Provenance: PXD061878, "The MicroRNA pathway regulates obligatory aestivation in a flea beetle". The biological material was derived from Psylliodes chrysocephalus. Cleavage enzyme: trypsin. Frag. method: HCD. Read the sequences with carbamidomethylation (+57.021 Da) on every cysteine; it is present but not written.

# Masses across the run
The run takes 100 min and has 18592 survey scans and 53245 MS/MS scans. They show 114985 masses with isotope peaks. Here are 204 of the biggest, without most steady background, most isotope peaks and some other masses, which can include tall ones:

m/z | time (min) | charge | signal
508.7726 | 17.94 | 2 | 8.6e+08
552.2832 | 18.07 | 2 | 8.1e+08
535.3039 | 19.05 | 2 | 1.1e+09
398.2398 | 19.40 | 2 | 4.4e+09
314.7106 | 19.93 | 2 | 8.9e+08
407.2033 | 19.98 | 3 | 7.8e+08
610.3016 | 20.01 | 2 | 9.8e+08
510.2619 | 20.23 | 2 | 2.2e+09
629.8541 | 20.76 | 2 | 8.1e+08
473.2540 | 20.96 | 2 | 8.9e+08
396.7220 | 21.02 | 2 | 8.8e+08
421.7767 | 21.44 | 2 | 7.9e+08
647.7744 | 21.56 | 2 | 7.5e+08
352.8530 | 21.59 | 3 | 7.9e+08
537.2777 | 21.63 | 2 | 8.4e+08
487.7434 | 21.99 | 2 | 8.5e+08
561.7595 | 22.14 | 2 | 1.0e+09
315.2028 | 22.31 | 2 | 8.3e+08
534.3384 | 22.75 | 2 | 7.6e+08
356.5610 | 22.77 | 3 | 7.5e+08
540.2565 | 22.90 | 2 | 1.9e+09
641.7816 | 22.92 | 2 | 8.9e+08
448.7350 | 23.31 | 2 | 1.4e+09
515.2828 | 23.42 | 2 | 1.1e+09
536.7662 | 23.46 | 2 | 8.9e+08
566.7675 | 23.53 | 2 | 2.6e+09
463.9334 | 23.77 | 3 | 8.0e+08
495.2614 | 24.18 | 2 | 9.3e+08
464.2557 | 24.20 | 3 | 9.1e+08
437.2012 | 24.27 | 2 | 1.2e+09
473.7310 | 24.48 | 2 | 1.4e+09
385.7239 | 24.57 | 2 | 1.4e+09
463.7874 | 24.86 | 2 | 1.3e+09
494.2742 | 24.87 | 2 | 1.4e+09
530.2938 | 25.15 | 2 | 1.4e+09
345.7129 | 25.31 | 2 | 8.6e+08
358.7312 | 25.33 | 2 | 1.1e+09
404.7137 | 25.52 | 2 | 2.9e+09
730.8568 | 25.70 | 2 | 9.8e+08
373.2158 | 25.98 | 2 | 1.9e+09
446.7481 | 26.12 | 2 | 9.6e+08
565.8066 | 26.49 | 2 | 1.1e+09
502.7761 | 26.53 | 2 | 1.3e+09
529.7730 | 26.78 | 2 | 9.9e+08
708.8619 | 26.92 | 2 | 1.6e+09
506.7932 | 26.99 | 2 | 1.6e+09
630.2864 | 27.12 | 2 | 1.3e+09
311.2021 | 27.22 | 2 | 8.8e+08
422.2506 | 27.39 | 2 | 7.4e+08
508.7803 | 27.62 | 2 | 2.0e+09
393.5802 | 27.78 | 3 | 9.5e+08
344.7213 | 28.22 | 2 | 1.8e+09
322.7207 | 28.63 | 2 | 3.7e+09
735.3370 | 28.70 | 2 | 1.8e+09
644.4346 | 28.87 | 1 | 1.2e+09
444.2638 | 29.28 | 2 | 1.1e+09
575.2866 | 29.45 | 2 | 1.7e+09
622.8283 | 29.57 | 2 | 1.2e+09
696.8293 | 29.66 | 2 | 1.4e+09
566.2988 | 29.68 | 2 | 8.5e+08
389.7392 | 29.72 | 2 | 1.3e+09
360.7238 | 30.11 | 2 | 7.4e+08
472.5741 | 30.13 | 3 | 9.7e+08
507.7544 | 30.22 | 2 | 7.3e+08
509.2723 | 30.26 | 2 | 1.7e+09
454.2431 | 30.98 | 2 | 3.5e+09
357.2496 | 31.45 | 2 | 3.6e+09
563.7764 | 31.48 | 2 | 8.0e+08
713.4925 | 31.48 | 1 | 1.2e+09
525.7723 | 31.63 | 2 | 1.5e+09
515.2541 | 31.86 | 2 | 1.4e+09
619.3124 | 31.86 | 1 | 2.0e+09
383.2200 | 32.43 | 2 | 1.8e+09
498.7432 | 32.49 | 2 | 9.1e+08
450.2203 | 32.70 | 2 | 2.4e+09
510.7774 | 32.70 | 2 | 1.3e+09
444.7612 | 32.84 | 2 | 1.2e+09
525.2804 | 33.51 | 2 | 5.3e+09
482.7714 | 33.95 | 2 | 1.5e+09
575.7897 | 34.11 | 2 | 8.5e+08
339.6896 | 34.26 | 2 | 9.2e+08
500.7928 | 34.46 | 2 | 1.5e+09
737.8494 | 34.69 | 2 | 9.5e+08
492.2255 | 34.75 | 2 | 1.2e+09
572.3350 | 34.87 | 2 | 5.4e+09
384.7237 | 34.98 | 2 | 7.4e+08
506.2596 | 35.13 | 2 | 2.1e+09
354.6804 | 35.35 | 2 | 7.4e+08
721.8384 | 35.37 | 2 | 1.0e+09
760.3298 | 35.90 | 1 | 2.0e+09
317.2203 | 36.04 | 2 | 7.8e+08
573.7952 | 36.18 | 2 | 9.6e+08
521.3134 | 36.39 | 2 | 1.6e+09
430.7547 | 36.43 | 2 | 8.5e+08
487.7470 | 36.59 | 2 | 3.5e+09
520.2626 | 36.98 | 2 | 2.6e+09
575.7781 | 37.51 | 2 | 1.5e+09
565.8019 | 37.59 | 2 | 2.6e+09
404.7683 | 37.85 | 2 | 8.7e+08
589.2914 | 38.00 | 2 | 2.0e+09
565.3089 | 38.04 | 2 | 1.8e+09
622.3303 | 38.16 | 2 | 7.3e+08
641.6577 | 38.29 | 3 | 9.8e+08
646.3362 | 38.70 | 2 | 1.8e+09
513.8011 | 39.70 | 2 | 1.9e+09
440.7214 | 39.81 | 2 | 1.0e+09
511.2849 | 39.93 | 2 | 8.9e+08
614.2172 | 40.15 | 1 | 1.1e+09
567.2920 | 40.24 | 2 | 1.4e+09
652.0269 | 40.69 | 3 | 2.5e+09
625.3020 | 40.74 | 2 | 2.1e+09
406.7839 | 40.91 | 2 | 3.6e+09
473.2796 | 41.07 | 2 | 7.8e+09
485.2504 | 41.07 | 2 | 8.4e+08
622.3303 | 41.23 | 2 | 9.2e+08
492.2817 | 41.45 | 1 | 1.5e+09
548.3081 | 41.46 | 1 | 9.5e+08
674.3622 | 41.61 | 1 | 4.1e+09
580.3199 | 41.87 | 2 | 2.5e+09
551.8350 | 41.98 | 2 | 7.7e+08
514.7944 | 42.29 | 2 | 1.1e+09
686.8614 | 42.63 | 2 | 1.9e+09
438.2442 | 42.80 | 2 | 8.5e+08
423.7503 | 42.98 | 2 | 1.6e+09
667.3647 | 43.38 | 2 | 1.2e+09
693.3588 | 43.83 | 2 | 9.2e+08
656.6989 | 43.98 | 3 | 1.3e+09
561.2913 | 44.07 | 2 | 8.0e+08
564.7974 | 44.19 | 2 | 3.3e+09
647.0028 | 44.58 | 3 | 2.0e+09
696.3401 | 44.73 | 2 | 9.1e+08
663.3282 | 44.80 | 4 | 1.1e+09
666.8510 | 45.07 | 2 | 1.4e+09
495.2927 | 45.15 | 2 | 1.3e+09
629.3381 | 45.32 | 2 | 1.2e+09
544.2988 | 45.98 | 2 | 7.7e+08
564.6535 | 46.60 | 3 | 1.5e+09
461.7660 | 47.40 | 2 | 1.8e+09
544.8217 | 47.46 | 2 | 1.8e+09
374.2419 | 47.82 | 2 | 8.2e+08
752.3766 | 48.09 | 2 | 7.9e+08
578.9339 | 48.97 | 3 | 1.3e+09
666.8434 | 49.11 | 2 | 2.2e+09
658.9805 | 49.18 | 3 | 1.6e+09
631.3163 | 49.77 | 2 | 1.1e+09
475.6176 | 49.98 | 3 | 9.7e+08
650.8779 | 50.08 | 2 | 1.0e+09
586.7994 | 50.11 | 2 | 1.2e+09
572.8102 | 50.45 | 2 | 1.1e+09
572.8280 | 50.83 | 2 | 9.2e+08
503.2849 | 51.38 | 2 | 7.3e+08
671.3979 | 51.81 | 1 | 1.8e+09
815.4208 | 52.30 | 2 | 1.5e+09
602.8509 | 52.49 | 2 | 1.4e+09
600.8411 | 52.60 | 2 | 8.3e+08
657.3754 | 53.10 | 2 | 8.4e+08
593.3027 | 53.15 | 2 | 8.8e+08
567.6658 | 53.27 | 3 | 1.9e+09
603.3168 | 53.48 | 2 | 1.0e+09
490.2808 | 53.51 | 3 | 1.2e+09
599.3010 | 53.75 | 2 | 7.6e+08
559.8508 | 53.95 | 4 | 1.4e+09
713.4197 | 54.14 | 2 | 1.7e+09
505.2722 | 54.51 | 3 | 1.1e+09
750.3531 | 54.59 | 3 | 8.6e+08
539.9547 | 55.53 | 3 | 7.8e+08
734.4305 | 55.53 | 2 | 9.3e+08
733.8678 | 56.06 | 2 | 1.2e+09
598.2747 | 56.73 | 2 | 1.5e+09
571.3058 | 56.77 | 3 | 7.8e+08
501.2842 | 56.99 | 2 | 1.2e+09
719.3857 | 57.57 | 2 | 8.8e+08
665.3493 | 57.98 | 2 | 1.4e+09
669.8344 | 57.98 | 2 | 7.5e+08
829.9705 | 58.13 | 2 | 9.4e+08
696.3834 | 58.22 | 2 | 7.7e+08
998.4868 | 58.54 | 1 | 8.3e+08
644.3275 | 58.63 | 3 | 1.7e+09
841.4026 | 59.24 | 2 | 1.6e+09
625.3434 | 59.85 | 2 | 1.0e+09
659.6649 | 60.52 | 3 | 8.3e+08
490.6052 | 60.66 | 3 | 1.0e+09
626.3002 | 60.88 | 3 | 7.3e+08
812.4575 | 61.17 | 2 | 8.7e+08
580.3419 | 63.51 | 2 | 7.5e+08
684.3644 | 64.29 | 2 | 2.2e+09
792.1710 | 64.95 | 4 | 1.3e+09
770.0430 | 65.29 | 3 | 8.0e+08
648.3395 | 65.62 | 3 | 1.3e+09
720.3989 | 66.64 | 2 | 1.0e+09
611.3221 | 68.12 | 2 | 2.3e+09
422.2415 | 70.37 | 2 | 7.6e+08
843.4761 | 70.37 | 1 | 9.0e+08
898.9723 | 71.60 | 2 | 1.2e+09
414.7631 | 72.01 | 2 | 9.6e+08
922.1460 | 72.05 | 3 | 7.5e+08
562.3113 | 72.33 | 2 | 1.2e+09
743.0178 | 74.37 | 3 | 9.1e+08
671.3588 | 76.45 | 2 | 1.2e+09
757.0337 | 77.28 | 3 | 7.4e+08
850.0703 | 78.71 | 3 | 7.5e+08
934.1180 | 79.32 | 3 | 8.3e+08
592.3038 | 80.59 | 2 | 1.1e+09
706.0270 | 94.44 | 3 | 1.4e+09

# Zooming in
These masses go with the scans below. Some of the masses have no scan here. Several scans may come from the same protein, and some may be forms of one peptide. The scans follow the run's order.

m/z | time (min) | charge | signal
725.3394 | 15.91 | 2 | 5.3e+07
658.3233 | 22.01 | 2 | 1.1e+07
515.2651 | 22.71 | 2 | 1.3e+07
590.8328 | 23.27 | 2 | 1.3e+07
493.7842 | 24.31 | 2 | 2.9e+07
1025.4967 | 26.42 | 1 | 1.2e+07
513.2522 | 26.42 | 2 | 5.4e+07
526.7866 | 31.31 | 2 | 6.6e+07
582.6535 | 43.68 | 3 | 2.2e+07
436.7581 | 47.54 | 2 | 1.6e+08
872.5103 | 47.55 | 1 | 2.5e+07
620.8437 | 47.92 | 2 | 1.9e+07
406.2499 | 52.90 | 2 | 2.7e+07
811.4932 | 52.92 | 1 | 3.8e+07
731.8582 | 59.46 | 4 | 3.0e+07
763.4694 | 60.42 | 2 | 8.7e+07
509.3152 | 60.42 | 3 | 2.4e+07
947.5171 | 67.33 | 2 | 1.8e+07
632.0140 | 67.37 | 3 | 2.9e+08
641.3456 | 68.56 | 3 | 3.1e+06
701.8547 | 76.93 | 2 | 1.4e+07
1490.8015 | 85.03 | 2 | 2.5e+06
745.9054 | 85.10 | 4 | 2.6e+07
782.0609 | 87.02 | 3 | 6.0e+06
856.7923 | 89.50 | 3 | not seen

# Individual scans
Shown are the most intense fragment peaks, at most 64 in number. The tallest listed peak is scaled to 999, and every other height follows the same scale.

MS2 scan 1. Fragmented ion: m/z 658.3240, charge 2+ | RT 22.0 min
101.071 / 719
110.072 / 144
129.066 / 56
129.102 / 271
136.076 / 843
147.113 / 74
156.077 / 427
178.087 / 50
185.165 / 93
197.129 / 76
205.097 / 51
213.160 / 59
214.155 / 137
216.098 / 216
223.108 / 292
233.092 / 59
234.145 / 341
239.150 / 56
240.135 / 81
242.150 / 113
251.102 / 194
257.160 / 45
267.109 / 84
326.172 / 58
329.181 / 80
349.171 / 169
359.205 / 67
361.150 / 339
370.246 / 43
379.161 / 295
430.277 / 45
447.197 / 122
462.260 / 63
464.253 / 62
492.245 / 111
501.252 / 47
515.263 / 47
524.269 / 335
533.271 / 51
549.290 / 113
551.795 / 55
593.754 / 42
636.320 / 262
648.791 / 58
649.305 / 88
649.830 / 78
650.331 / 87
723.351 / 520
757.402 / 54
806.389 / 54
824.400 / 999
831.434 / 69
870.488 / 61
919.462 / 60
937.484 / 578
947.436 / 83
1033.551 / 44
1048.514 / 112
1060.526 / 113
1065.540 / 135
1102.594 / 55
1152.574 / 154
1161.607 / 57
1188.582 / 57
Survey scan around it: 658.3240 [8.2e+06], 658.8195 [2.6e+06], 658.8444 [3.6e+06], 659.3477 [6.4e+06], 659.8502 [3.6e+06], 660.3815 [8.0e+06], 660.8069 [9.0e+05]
Peak labels: 147.113: y(1), 234.145: y(2), 349.171: y(3), 462.260: y(4), 549.290: y(5), 636.320: y(6), 723.351: y(7), 824.400: y(8), 937.484: y(9), 1065.540: y(10), 533.271: y(10)^2, 1152.574: y(11), 251.102: b(2), 379.161: b(3), 492.245: b(4), 129.102: y(1)-H2O, 806.389: y(8)-H2O, 1048.514: y(10)-NH3, 524.269: y(10)-H2O^2, 233.092: b(2)-H2O, 361.150: b(3)-H2O, 223.108: a(2), 464.253: a(4), 214.155: int(QL-CO), 216.098: int(SQ), 242.150: int(QL), 329.181: int(SQL), 101.071: imm(Q), 136.076: imm(Y)
Possible peptides:
1. YSQLTSSSLDSK (0.99)

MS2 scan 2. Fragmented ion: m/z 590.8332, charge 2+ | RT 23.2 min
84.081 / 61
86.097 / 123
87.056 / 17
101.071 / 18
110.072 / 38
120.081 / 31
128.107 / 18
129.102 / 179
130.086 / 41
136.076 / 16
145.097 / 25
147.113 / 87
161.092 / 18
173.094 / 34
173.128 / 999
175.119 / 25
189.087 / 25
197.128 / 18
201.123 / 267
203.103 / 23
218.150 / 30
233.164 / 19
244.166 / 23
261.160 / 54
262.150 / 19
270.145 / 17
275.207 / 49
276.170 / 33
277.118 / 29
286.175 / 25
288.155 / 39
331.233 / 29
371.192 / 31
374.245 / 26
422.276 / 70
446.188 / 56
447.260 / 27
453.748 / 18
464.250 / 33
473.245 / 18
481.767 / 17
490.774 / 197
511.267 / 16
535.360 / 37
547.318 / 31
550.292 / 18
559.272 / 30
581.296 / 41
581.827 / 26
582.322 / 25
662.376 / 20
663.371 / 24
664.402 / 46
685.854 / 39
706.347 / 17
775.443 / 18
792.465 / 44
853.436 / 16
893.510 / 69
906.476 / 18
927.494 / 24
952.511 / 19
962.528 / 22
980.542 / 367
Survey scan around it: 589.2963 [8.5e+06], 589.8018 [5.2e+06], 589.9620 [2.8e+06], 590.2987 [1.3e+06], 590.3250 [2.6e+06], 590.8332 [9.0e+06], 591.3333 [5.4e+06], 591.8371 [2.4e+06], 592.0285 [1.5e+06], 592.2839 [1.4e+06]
Peak labels: 147.113: y(1), 275.207: y(2), 422.276: y(3), 535.360: y(4), 664.402: y(5), 792.465: y(6), 893.510: y(7), 447.260: y(7)^2, 980.542: y(8), 490.774: y(8)^2, 547.318: y(9)^2, 201.123: b(2), 288.155: b(3), 129.102: y(1)-H2O, 130.086: y(1)-NH3, 962.528: y(8)-H2O, 481.767: y(8)-H2O^2, 270.145: b(3)-H2O, 371.192: b(4)-H2O, 173.128: a(2), 581.827: precursor-H2O^2, 582.322: precursor-NH3^2, 161.092: int(ST-CO), 189.087: int(ST), 233.164: int(IF-CO), 261.160: int(IF), 276.170: int(FK), 446.188: int(STQE), 84.081: imm(K-NH3), 86.097: imm(L/I), 101.071: imm(Q), 120.081: imm(F)
Possible peptides:
1. SISTQEIFKK (0.99)

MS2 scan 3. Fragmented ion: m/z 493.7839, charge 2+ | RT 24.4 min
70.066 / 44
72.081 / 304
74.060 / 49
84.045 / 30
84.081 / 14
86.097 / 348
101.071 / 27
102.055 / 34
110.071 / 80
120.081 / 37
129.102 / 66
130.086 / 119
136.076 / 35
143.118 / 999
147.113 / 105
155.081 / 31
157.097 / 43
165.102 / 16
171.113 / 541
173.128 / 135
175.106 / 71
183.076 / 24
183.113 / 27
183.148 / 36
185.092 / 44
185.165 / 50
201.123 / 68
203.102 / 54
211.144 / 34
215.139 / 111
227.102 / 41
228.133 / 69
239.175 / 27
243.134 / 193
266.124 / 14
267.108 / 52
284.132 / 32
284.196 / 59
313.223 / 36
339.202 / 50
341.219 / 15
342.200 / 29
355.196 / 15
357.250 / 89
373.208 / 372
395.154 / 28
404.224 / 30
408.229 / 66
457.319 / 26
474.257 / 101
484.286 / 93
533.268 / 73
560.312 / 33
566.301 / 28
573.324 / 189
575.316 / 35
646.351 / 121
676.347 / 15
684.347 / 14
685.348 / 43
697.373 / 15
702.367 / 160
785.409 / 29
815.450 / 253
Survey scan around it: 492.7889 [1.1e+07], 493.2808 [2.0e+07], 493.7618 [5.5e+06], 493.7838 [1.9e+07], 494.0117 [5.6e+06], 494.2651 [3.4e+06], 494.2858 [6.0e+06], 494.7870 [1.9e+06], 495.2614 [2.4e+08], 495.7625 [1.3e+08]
Peak labels: 147.113: y(1), 373.208: y(3), 474.257: y(4), 573.324: y(5), 702.367: y(6), 815.450: y(7), 408.229: y(7)^2, 171.113: b(2), 284.196: b(3), 129.102: y(1)-H2O, 130.086: y(1)-NH3, 355.196: y(3)-H2O, 143.118: a(2), 173.128: int(VT-CO), 183.113: int(VT-H2O), 201.123: int(VT), 215.139: int(LE-CO), 227.102: int(PE), 243.134: int(LE), 342.200: int(VLE), 70.066: imm(P), 72.081: imm(V), 74.060: imm(T), 84.045: imm(E-H2O), 84.081: imm(K-NH3), 86.097: imm(L/I), 102.055: imm(E)
Possible peptides:
1. AVLEVTPEK as its M+1 isotope (0.90)
Probable second peptide in the scan: AVGLIETQR, 2+, precursor 493.79. Ions: 228.133: b(3), 341.219: b(4), 404.224: y(3), 533.268: y(4), 646.351: y(5)

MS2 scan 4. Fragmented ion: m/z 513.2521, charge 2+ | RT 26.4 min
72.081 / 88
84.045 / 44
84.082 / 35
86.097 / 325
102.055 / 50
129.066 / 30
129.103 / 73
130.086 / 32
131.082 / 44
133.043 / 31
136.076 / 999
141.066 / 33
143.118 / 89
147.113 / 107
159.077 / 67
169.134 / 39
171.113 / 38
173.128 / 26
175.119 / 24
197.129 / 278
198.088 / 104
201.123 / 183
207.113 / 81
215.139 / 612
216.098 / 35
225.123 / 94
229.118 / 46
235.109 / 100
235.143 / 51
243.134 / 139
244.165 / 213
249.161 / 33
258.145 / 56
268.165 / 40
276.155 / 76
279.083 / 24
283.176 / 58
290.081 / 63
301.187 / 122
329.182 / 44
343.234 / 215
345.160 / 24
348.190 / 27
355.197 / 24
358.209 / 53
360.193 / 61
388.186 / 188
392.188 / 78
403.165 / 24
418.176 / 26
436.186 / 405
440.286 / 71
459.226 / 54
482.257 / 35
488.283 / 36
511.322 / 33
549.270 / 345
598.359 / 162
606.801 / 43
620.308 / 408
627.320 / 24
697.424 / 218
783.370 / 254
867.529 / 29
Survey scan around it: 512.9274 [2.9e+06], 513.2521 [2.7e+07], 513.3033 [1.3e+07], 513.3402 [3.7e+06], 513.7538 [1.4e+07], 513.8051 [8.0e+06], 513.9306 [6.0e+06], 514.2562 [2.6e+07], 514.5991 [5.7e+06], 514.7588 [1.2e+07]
Peak labels: 147.113: y(1), 276.155: y(2), 436.186: y(3), 549.270: y(4), 620.308: y(5), 783.370: y(6), 392.188: y(6)^2, 243.134: b(2), 129.103: y(1)-H2O, 130.086: y(1)-NH3, 258.145: y(2)-H2O, 418.176: y(3)-H2O, 225.123: b(2)-H2O, 388.186: b(3)-H2O, 459.226: b(4)-H2O, 102.055: a(1), 215.139: a(2), 207.113: int(YA-CO), 235.109: int(YA), 290.081: int(CE), 345.160: int(AIC), 348.190: int(LYA), 403.165: int(ICE), 84.045: imm(E-H2O), 84.082: imm(K-NH3), 86.097: imm(L/I), 133.043: imm(C(cam)), 136.076: imm(Y)
Possible peptides:
1. ELYAICEK (0.99)

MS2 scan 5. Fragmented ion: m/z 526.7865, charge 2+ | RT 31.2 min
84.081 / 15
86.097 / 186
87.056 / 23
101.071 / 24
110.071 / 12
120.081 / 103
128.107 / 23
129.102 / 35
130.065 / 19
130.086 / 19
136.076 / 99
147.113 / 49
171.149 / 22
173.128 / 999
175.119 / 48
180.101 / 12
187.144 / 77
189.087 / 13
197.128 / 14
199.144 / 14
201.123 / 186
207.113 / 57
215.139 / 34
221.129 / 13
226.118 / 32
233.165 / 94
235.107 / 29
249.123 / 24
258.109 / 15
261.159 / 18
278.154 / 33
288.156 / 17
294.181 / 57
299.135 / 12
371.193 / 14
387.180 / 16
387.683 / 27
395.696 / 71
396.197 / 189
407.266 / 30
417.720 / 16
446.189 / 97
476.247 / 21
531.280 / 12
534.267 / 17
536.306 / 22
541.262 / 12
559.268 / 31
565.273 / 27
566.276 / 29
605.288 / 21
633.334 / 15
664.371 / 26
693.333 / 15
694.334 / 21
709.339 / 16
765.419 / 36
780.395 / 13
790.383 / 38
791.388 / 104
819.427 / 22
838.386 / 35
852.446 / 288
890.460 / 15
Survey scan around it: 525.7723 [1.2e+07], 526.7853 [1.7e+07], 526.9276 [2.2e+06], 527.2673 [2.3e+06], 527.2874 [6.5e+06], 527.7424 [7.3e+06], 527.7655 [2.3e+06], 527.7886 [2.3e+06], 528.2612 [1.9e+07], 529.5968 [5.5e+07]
Relative to scan 2, this peptide measures about 128.09 Da lighter. Recurring here: that scan's b(2), b(3) and y(1). Shifted by that mass: scan 2's y(3) to 294.181 (y(2) here), y(4) to 407.266 (y(3) here), y(5) to 536.306 (y(4) here), y(6) to 664.371 (y(5) here), y(7) to 765.419 (y(6) here).
Peak labels: 147.113: y(1), 294.181: y(2), 407.266: y(3), 536.306: y(4), 664.371: y(5), 765.419: y(6), 852.446: y(7), 201.123: b(2), 288.156: b(3), 129.102: y(1)-H2O, 130.086: y(1)-NH3, 417.720: y(7)-H2O^2, 371.193: b(4)-H2O, 173.128: a(2), 189.087: int(ST), 233.165: int(IF-CO), 258.109: int(QE), 261.159: int(IF), 446.189: int(STQE), 84.081: imm(K-NH3), 86.097: imm(L/I), 101.071: imm(Q), 120.081: imm(F)
Possible peptides:
1. SISTQEIFK (0.99)

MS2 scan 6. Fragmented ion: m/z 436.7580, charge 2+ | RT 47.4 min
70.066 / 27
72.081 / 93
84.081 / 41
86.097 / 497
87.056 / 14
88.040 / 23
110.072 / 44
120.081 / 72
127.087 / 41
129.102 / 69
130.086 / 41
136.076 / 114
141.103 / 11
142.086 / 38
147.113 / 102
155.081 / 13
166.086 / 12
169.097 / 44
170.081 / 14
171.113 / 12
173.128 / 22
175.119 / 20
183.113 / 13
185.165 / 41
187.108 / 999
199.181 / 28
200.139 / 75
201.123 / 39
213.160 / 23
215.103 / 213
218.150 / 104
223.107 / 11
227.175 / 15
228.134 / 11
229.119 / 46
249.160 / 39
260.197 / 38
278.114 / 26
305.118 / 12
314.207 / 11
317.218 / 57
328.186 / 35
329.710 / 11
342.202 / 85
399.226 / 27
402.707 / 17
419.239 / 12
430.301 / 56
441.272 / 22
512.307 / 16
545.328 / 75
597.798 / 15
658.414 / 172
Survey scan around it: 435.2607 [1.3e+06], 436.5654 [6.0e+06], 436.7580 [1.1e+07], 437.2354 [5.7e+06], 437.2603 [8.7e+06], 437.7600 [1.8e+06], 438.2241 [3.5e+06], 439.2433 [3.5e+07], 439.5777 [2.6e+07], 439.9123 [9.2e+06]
Peak labels: 147.113: y(1), 218.150: y(2), 317.218: y(3), 430.301: y(4), 545.328: y(5), 658.414: y(6), 329.710: y(6)^2, 215.103: b(2), 328.186: b(3), 129.102: y(1)-H2O, 130.086: y(1)-NH3, 200.139: y(2)-H2O, 201.123: y(2)-NH3, 88.040: a(1), 187.108: a(2), 171.113: int(VA), 185.165: int(VL-CO), 213.160: int(VL), 229.119: int(LD), 342.202: int(LDI), 399.226: int(DIVA), 441.272: int(VLDI), 72.081: imm(V), 84.081: imm(K-NH3), 86.097: imm(L/I)
Possible peptides:
1. DVLDIVAK (0.99)

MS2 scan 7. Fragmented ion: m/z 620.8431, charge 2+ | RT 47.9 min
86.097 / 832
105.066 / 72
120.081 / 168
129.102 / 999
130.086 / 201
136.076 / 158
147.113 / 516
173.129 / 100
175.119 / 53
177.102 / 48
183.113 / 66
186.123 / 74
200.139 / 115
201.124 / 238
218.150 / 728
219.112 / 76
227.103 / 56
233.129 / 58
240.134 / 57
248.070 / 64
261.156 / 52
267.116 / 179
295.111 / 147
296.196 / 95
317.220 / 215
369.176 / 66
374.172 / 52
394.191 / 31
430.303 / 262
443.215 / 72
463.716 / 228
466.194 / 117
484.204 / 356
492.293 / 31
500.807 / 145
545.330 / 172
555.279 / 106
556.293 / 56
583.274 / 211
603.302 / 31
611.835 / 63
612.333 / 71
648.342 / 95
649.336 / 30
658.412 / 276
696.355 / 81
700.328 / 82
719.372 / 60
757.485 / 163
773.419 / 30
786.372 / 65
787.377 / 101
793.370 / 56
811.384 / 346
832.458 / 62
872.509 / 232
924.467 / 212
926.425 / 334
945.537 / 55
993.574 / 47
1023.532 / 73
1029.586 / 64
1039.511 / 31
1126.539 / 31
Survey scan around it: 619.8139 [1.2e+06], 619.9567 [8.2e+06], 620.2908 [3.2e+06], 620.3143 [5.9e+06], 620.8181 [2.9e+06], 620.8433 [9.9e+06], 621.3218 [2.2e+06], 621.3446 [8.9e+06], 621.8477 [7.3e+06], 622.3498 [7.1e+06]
Relative to scan 6, the neutral mass is about 368.17 Da heavier. Shared peaks include that scan's y(1), y(2), y(3), y(4), y(5) and y(6). Moved by the same mass: that scan's b(2) to 583.274 (b(5) here), b(3) to 696.355 (b(6) here).
Peak labels: 147.113: y(1), 218.150: y(2), 317.220: y(3), 430.303: y(4), 545.330: y(5), 658.412: y(6), 757.485: y(7), 872.509: y(8), 500.807: y(9)^2, 369.176: b(3), 484.204: b(4), 583.274: b(5), 696.355: b(6), 811.384: b(7), 924.467: b(8), 1023.532: b(9), 129.102: y(1)-H2O, 130.086: y(1)-NH3, 200.139: y(2)-H2O, 201.124: y(2)-NH3, 492.293: y(9)-NH3^2, 466.194: b(4)-H2O, 793.370: b(7)-H2O, 555.279: a(5), 611.835: precursor-H2O^2, 612.333: precursor-NH3^2, 443.215: int(DVLD), 86.097: imm(L/I)
Possible peptides:
1. [Gln->pyro-Glu]-QEKDVLDIVAK (0.99)
Probable second peptide in the scan: ISIPEFYENK, 2+, precursor 620.32. Ions: 261.156: y(2), 700.328: y(5), 926.425: y(7), 1039.511: y(8), 1126.539: y(9)

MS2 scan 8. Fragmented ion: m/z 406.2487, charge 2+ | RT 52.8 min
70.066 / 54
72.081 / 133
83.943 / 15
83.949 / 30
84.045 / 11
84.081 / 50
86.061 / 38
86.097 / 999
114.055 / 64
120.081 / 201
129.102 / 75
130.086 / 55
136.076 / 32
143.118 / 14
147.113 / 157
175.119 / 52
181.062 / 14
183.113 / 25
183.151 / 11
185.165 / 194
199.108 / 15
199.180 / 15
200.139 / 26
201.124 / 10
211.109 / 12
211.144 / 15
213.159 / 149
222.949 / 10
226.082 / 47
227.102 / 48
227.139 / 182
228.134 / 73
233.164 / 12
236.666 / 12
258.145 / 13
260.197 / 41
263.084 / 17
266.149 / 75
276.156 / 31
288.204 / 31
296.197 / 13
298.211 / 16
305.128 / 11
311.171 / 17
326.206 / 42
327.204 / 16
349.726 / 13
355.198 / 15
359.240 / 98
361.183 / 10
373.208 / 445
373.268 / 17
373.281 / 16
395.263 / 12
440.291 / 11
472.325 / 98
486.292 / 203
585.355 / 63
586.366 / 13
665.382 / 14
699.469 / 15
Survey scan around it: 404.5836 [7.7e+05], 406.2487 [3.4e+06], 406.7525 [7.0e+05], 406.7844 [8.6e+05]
Peak labels: 147.113: y(1), 276.156: y(2), 373.208: y(3), 486.292: y(4), 585.355: y(5), 349.726: y(6)^2, 114.055: b(1), 227.139: b(2), 326.206: b(3), 665.382: b(6), 129.102: y(1)-H2O, 130.086: y(1)-NH3, 258.145: y(2)-H2O, 355.198: y(3)-H2O, 86.061: a(1), 298.211: a(3), 183.151: int(IP-CO), 185.165: int(LV-CO), 199.108: int(PE-CO), 211.144: int(IP), 213.159: int(LV), 227.102: int(PE), 70.066: imm(P), 72.081: imm(V), 84.045: imm(E-H2O), 84.081: imm(K-NH3), 86.097: imm(L/I)
Possible peptides:
1. [Acetyl]-ALVIPEK (0.99)

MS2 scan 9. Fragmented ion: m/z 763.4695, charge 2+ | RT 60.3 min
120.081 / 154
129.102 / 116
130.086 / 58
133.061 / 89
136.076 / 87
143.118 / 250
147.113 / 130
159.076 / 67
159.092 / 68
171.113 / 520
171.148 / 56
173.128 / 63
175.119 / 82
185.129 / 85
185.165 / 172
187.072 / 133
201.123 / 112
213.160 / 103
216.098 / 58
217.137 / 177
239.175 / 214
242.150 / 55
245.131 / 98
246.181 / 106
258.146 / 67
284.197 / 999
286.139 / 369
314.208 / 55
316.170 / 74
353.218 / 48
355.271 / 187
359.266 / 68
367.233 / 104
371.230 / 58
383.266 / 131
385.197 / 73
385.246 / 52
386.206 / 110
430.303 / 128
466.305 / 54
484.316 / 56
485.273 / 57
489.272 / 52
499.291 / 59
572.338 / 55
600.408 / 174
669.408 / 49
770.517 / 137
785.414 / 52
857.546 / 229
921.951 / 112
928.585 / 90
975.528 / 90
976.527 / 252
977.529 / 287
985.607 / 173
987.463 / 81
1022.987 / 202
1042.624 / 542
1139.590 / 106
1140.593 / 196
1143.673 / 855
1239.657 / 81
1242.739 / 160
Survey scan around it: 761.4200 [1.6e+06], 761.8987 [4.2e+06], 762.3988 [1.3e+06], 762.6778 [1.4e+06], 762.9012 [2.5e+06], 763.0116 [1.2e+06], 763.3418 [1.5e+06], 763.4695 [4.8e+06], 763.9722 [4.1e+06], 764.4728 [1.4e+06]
Peak labels: 147.113: y(1), 246.181: y(2), 359.266: y(3), 430.303: y(4), 600.408: y(6), 770.517: y(8), 857.546: y(9), 928.585: y(10), 985.607: y(11), 1042.624: y(12), 1143.673: y(13), 572.338: y(13)^2, 1242.739: y(14), 171.113: b(2), 284.197: b(3), 383.266: b(4), 484.316: b(5), 129.102: y(1)-H2O, 130.086: y(1)-NH3, 669.408: y(15)-H2O^2, 466.305: b(5)-H2O, 143.118: a(2), 355.271: a(4), 159.076: int(TG), 173.128: int(VT-CO), 185.129: int(AL), 185.165: int(LV-CO), 201.123: int(VT), 213.160: int(LV), 216.098: int(TGG), 242.150: int(GLA), 258.146: int(VTG), 314.208: int(LVT), 371.230: int(LVTG), 385.246: int(ALVT)
Possible peptides:
1. VALVTGGASGIGLAIVK (0.99)

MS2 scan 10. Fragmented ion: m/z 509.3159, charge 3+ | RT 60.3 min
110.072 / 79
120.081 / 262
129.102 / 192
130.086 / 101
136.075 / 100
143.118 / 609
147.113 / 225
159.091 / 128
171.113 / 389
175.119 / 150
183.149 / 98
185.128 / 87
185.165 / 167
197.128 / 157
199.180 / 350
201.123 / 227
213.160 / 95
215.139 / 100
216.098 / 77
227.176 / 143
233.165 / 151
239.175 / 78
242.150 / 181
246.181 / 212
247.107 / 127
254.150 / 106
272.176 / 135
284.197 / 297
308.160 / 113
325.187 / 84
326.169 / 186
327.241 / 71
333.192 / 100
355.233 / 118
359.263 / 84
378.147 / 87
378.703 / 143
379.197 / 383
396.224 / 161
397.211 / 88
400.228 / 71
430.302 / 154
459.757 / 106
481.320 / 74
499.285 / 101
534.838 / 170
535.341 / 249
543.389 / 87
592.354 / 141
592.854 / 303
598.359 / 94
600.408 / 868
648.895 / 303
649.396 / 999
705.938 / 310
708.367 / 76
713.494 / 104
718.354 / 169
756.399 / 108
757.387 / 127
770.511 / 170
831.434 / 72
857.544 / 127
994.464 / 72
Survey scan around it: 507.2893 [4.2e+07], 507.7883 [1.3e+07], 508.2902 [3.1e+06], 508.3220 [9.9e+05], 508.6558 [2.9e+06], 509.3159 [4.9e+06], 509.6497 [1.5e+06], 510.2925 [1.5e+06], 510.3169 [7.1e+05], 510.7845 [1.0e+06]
The same neutral mass as scan 9, in a different charge state and at about the same time. Recurring here: that scan's b(3), y(1), y(2), y(3), y(4), y(6), y(8) and y(9).
Peak labels: 147.113: y(1), 246.181: y(2), 359.263: y(3), 430.302: y(4), 543.389: y(5), 600.408: y(6), 713.494: y(7), 770.511: y(8), 857.544: y(9), 171.113: b(2), 284.197: b(3), 598.359: b(7), 129.102: y(1)-H2O, 130.086: y(1)-NH3, 143.118: a(2), 216.098: int(TGG), 242.150: int(GLA), 355.233: int(IGLA)
Possible peptides:
1. VALVTGGASGIGLAIVK (0.99)

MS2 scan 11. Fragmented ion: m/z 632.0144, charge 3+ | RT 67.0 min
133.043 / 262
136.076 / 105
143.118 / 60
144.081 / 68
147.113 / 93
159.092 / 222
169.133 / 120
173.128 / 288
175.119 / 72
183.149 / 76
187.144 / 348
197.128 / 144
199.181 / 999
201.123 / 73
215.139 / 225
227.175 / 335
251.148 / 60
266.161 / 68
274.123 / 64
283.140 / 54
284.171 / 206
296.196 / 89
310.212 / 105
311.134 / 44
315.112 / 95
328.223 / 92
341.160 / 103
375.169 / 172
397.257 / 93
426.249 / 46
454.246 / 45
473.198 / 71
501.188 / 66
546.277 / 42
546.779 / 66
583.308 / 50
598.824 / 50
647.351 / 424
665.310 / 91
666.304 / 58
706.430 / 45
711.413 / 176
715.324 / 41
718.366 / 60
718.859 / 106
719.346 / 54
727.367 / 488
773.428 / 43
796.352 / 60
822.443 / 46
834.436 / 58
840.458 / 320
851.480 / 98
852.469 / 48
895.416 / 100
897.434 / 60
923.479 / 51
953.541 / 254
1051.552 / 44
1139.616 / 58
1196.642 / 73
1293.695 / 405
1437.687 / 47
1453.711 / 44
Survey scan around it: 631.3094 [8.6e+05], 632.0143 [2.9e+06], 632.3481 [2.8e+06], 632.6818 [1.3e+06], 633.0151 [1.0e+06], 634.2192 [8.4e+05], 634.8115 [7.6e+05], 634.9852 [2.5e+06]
Peak labels: 147.113: y(1), 284.171: y(2), 397.257: y(3), 711.413: y(6), 840.458: y(7), 953.541: y(8), 1139.616: y(9), 1196.642: y(10), 598.824: y(10)^2, 1293.695: y(11), 647.351: y(11)^2, 727.367: y(12)^2, 834.436: y(14)^2, 227.175: b(2), 328.223: b(3), 266.161: y(2)-H2O, 822.443: y(7)-H2O, 718.366: y(12)-H2O^2, 718.859: y(12)-NH3^2, 310.212: b(3)-H2O, 923.479: b(8)-H2O, 199.181: a(2), 187.144: int(IT-CO), 197.128: int(IT-H2O), 215.139: int(IT), 251.148: int(LH), 274.123: int(IC), 315.112: int(CPG), 341.160: int(PGW), 375.169: int(TIC), 454.246: int(PGWI), 501.188: int(CPGW), 133.043: imm(C(cam)), 159.092: imm(W)
Possible peptides:
1. LITICPGWIESNILHK (0.99)

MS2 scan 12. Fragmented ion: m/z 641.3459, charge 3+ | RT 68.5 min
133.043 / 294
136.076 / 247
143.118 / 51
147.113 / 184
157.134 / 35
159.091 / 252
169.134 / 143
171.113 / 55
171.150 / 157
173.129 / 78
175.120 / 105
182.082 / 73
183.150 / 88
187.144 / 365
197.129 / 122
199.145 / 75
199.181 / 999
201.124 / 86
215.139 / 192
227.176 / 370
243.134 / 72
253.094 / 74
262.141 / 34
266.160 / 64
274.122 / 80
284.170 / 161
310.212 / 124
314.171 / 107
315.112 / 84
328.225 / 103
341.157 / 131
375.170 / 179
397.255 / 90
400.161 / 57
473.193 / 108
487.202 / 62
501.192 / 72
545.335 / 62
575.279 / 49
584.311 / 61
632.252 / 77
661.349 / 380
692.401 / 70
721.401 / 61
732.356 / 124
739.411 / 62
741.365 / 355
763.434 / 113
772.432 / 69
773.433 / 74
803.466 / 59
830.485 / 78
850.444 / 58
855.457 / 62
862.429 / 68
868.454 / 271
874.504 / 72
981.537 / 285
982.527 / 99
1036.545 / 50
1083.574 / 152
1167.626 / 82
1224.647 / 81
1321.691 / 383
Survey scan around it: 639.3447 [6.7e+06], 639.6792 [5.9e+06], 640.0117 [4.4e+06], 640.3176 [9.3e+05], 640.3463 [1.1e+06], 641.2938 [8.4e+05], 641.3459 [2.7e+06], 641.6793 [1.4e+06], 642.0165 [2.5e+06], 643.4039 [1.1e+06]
Against scan 11, the neutral mass is about 27.99 Da heavier. The peaks in common include scan 11's b(2), b(3), y(1), y(2) and y(3). Shifted by that mass: scan 11's y(6) to 739.411, y(7) to 868.454, y(8) to 981.537, y(9) to 1167.626, y(10) to 1224.647.
Peak labels: 147.113: y(1), 284.170: y(2), 397.255: y(3), 739.411: y(6), 868.454: y(7), 981.537: y(8), 1167.626: y(9), 584.311: y(9)^2, 1224.647: y(10), 1321.691: y(11), 661.349: y(11)^2, 741.365: y(12)^2, 227.176: b(2), 328.225: b(3), 266.160: y(2)-H2O, 721.401: y(6)-H2O, 850.444: y(7)-H2O, 732.356: y(12)-H2O^2, 310.212: b(3)-H2O, 199.181: a(2), 187.144: int(IT-CO), 197.129: int(IT-H2O), 215.139: int(IT), 243.134: int(IE), 274.122: int(IC), 315.112: int(CPG), 375.170: int(TIC), 501.192: int(CPGW), 133.043: imm(C(cam)), 159.091: imm(W)
Possible peptides:
1. LITICPGWIES[Formyl]NILHK (0.85)

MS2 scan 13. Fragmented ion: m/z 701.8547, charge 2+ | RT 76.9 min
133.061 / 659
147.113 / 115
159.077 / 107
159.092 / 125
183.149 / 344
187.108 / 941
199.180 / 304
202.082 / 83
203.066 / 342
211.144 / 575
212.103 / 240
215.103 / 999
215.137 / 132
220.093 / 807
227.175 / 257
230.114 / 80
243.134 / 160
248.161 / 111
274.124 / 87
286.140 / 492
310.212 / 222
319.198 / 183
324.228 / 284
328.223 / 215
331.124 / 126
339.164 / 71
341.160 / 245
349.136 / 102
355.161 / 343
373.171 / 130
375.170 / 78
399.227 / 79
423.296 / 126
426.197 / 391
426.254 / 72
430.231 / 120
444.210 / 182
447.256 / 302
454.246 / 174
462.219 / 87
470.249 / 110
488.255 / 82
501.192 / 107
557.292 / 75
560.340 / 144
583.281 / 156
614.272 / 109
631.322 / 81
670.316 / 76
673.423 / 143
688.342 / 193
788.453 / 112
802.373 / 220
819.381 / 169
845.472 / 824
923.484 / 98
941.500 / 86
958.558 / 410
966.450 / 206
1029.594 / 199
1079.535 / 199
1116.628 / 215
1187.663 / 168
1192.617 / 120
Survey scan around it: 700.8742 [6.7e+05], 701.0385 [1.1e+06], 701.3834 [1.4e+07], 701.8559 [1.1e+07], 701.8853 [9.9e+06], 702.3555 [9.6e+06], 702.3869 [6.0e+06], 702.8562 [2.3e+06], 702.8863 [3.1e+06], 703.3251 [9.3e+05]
Compared with scan 11, this peptide measures about 491.33 Da lighter. Shared peaks include scan 11's b(2) and b(3). Shifted by that mass: scan 11's y(6) to 220.093 (y(2) here), y(7) to 349.136 (y(3) here), y(8) to 462.219 (y(4) here), y(11) to 802.373 (y(7) here).
Peak labels: 133.061: y(1), 220.093: y(2), 349.136: y(3), 462.219: y(4), 802.373: y(7), 227.175: b(2), 328.223: b(3), 941.500: b(8), 202.082: y(2)-H2O, 203.066: y(2)-NH3, 331.124: y(3)-H2O, 444.210: y(4)-H2O, 310.212: b(3)-H2O, 423.296: b(4)-H2O, 923.484: b(8)-H2O, 199.180: a(2), 341.160: int(PGW), 375.170: int(TIC), 454.246: int(PGWI), 488.255: int(ITIC), 501.192: int(CPGW), 670.316: int(PGWIES), 159.092: imm(W)
Possible peptides:
1. LITICPGWIESN (0.99)

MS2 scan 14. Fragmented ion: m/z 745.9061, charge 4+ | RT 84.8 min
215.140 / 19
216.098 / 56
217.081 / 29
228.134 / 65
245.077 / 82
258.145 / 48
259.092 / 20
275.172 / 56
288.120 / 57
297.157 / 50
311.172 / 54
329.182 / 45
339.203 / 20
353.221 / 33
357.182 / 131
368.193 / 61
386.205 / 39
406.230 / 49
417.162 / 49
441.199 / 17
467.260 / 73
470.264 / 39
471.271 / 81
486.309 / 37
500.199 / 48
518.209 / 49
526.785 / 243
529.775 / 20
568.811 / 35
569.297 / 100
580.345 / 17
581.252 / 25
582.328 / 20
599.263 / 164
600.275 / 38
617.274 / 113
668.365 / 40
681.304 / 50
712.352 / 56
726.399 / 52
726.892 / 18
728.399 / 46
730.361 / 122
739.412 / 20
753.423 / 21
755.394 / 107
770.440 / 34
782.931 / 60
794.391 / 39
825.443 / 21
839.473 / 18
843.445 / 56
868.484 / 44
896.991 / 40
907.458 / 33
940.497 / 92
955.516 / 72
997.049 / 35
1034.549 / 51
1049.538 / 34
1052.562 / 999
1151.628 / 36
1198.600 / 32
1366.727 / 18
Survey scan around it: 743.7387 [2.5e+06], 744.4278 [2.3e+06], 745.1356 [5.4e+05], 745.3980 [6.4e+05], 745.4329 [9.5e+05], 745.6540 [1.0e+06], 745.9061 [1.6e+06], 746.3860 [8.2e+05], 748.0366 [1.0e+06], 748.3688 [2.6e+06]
Peak labels: 406.230: y(4), 569.297: y(5), 668.365: y(6), 755.394: y(7), 868.484: y(8), 955.516: y(9), 1052.562: y(10), 526.785: y(10)^2, 1151.628: y(11), 1366.727: y(13), 288.120: b(3), 417.162: b(4), 518.209: b(5), 617.274: b(6), 730.361: b(7), 843.445: b(8), 1034.549: y(10)-H2O, 500.199: b(5)-H2O, 599.263: b(6)-H2O, 712.352: b(7)-H2O, 1198.600: b(12)-H2O, 216.098: int(NT), 228.134: int(IN), 259.092: int(EE), 311.172: int(INT-H2O), 329.182: int(INT), 386.205: int(GINT)
Possible peptides:
1. SAEETVIINTASILGINTVPSLSVYSATK as its M+2 isotope (0.98)

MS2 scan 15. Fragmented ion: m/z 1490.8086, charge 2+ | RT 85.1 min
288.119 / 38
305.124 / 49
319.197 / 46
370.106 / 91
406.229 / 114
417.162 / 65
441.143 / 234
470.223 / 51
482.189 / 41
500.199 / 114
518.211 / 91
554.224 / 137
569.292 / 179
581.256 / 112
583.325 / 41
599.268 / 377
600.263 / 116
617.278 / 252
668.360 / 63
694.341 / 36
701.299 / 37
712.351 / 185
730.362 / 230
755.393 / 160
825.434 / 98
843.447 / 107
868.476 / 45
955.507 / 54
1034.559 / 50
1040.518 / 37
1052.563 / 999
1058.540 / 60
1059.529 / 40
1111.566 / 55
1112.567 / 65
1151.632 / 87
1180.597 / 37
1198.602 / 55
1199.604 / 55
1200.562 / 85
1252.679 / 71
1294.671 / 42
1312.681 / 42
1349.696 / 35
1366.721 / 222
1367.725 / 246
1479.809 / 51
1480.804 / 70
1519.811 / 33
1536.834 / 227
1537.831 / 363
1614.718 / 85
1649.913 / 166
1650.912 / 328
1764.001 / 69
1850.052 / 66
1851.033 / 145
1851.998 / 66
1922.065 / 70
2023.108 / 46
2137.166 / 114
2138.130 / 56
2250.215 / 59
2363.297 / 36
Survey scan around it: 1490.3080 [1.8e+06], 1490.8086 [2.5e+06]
Peak labels: 319.197: y(3), 406.229: y(4), 569.292: y(5), 668.360: y(6), 755.393: y(7), 868.476: y(8), 955.507: y(9), 1052.563: y(10), 1151.632: y(11), 1252.679: y(12), 1367.725: y(13), 1480.804: y(14), 1537.831: y(15), 1650.912: y(16), 1764.001: y(17), 1851.033: y(18), 1922.065: y(19), 2023.108: y(20), 2137.166: y(21), 2250.215: y(22), 2363.297: y(23), 288.119: b(3), 417.162: b(4), 518.211: b(5), 617.278: b(6), 730.362: b(7), 843.447: b(8), 1058.540: b(10), 1034.559: y(10)-H2O, 1349.696: y(13)-H2O, 1519.811: y(15)-H2O, 500.199: b(5)-H2O, 599.268: b(6)-H2O, 712.351: b(7)-H2O, 825.434: b(8)-H2O, 1040.518: b(10)-H2O, 1111.566: b(11)-H2O, 1112.567: b(11)-NH3, 1198.602: b(12)-H2O, 1312.681: b(13)-NH3, 1199.604: b(12)-H2O 13C
Possible peptides:
1. SAEETVIINTASILGIN[Deamidated]TVPSLSVYSATK as its M+1 isotope (0.70)
2. SAEETVIINTASILGINTVPSLSVYSATK as its M+2 isotope (0.20)
Deamidation and a 13C precursor both add about 1 Da.

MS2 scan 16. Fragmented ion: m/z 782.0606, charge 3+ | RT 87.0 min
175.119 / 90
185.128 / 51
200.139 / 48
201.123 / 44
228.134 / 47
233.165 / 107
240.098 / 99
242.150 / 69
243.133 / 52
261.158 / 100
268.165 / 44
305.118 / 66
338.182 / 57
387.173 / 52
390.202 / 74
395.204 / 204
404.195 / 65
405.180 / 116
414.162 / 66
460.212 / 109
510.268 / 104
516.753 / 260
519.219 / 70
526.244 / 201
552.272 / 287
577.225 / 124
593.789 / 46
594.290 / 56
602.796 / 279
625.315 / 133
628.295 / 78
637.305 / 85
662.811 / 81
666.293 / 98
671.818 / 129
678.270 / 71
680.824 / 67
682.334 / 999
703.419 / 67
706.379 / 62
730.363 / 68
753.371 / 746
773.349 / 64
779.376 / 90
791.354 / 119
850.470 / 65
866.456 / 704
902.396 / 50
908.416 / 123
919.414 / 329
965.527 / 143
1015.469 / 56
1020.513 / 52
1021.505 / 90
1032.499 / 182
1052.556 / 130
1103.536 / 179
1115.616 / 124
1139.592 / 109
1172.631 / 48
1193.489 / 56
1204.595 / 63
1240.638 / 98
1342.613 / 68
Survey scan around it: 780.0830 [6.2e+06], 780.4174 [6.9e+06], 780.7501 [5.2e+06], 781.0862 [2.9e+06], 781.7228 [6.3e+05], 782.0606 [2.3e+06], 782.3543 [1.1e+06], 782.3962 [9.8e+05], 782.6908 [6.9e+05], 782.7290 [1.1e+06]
Peak labels: 175.119: y(1), 338.182: y(2), 395.204: y(3), 526.244: y(4), 625.315: y(5), 682.334: y(6), 753.371: y(7), 866.456: y(8), 965.527: y(9), 1052.556: y(10), 1139.592: y(11), 1240.638: y(12), 414.162: b(4), 577.225: b(5), 678.270: b(6), 791.354: b(7), 919.414: b(8), 1032.499: b(9), 1103.536: b(10), 1204.595: b(11), 773.349: b(7)-H2O, 902.396: b(8)-NH3, 1015.469: b(9)-NH3, 185.128: int(LA), 228.134: int(AGV), 242.150: int(LQ)
Possible peptides:
1. DPSNYTLQLATSSVLAGVMGYR as its M+1 isotope (0.98)

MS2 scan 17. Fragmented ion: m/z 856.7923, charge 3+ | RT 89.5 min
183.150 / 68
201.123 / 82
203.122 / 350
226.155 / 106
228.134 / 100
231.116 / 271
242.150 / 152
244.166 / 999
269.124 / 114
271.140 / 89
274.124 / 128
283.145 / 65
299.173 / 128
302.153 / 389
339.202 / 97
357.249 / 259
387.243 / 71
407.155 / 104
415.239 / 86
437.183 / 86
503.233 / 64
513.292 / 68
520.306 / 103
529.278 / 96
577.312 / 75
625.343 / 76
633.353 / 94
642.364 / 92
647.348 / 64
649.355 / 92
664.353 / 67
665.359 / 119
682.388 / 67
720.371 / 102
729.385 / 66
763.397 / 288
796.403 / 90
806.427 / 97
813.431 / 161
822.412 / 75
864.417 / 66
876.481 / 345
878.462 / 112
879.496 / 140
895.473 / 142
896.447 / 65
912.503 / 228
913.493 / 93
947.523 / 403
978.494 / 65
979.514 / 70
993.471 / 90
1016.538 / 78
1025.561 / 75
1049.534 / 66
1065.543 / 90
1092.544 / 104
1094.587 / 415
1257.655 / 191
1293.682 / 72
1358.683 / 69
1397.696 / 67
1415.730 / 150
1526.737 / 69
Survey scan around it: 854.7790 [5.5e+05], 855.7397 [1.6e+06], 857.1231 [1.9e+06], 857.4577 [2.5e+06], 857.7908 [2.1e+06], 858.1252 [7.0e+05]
Peak labels: 244.166: y(2), 357.249: y(3), 520.306: y(4), 649.355: y(5), 763.397: y(6), 876.481: y(7), 947.523: y(8), 1094.587: y(9), 1257.655: y(10), 1358.683: y(11), 1415.730: y(12), 878.462: y(15)^2, 231.116: b(2), 302.153: b(3), 415.239: b(4), 529.278: b(5), 642.364: b(6), 813.431: b(8), 912.503: b(9), 1025.561: b(10), 226.155: y(2)-H2O, 1397.696: y(12)-H2O, 1526.737: y(13)-NH3, 625.343: b(6)-NH3, 796.403: b(8)-NH3, 895.473: b(9)-NH3, 1293.682: b(13)-H2O, 203.122: a(2), 387.243: a(4), 228.134: int(IN), 242.150: int(IQ), 271.140: int(NGV), 299.173: int(AIN), 407.155: int(NEY)
Possible peptides:
1. MVAINLNGVIQGTYFALNEYLPK (0.99)

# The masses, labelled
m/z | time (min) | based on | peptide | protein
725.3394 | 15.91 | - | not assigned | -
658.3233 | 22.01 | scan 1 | YSQLTSSSLDSK | Small ribosomal subunit protein uS13 (A0A9P0CGF3)
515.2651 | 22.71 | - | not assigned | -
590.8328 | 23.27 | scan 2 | SISTQEIFKK | Alcohol dehydrogenase (A0A9P0GIU0)
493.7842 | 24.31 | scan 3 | AVLEVTPEK as its M+1 isotope | Obscurin (A0A9P0GFX6)
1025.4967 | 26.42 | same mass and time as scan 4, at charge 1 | ELYAICEK | Alcohol dehydrogenase (A0A9P0GIU0)
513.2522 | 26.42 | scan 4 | ELYAICEK | Alcohol dehydrogenase (A0A9P0GIU0)
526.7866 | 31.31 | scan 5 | SISTQEIFK | Alcohol dehydrogenase (A0A9P0GIU0)
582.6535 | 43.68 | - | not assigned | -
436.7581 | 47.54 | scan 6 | DVLDIVAK | Alcohol dehydrogenase (A0A9P0GIU0)
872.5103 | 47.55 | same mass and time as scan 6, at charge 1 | DVLDIVAK | Alcohol dehydrogenase (A0A9P0GIU0)
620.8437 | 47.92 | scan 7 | [Gln->pyro-Glu]-QEKDVLDIVAK | Alcohol dehydrogenase (A0A9P0GIU0)
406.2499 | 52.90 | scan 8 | [Acetyl]-ALVIPEK | Small ribosomal subunit protein uS13 (A0A9P0CGF3)
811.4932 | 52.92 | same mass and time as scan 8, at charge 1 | [Acetyl]-ALVIPEK | Small ribosomal subunit protein uS13 (A0A9P0CGF3)
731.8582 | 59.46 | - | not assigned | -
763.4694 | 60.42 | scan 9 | VALVTGGASGIGLAIVK | Alcohol dehydrogenase (A0A9P0GIU0)
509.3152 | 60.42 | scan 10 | VALVTGGASGIGLAIVK | Alcohol dehydrogenase (A0A9P0GIU0)
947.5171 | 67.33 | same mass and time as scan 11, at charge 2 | LITICPGWIESNILHK | Alcohol dehydrogenase (A0A9P0GIU0)
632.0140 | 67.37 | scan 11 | LITICPGWIESNILHK | Alcohol dehydrogenase (A0A9P0GIU0)
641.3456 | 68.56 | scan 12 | LITICPGWIES[Formyl]NILHK | Alcohol dehydrogenase (A0A9P0GIU0)
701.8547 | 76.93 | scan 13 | LITICPGWIESN | Alcohol dehydrogenase (A0A9P0GIU0)
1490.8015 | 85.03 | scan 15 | SAEETVIINTASILGIN[Deamidated]TVPSLSVYSATK as its M+1 isotope (uncertain) | Alcohol dehydrogenase (A0A9P0GIU0)
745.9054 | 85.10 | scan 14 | SAEETVIINTASILGINTVPSLSVYSATK as its M+2 isotope | Alcohol dehydrogenase (A0A9P0GIU0)
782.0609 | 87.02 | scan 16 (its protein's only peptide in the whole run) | DPSNYTLQLATSSVLAGVMGYR as its M+1 isotope | Transmembrane protein 14C (A0A9P0D597) (rests on one peptide)
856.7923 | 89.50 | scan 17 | MVAINLNGVIQGTYFALNEYLPK | Alcohol dehydrogenase (A0A9P0GIU0)

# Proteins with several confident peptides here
- Scans 1 and 8: 2 peptides of Small ribosomal subunit protein uS13 (PSYICH_LOCUS554, A0A9P0CGF3). These scans cover residues 2-8 and 95-106 of its 152 residues.
- Scans 2, 4, 5, 6, 7, 9, 10, 11, 12, 13, 14, 15 and 17: 10 peptides of Alcohol dehydrogenase (PSYICH_LOCUS13009, A0A9P0GIU0). These scans cover residues 8-24, 104-126, 129-157, 166-175 and 180-214 of its 217 residues.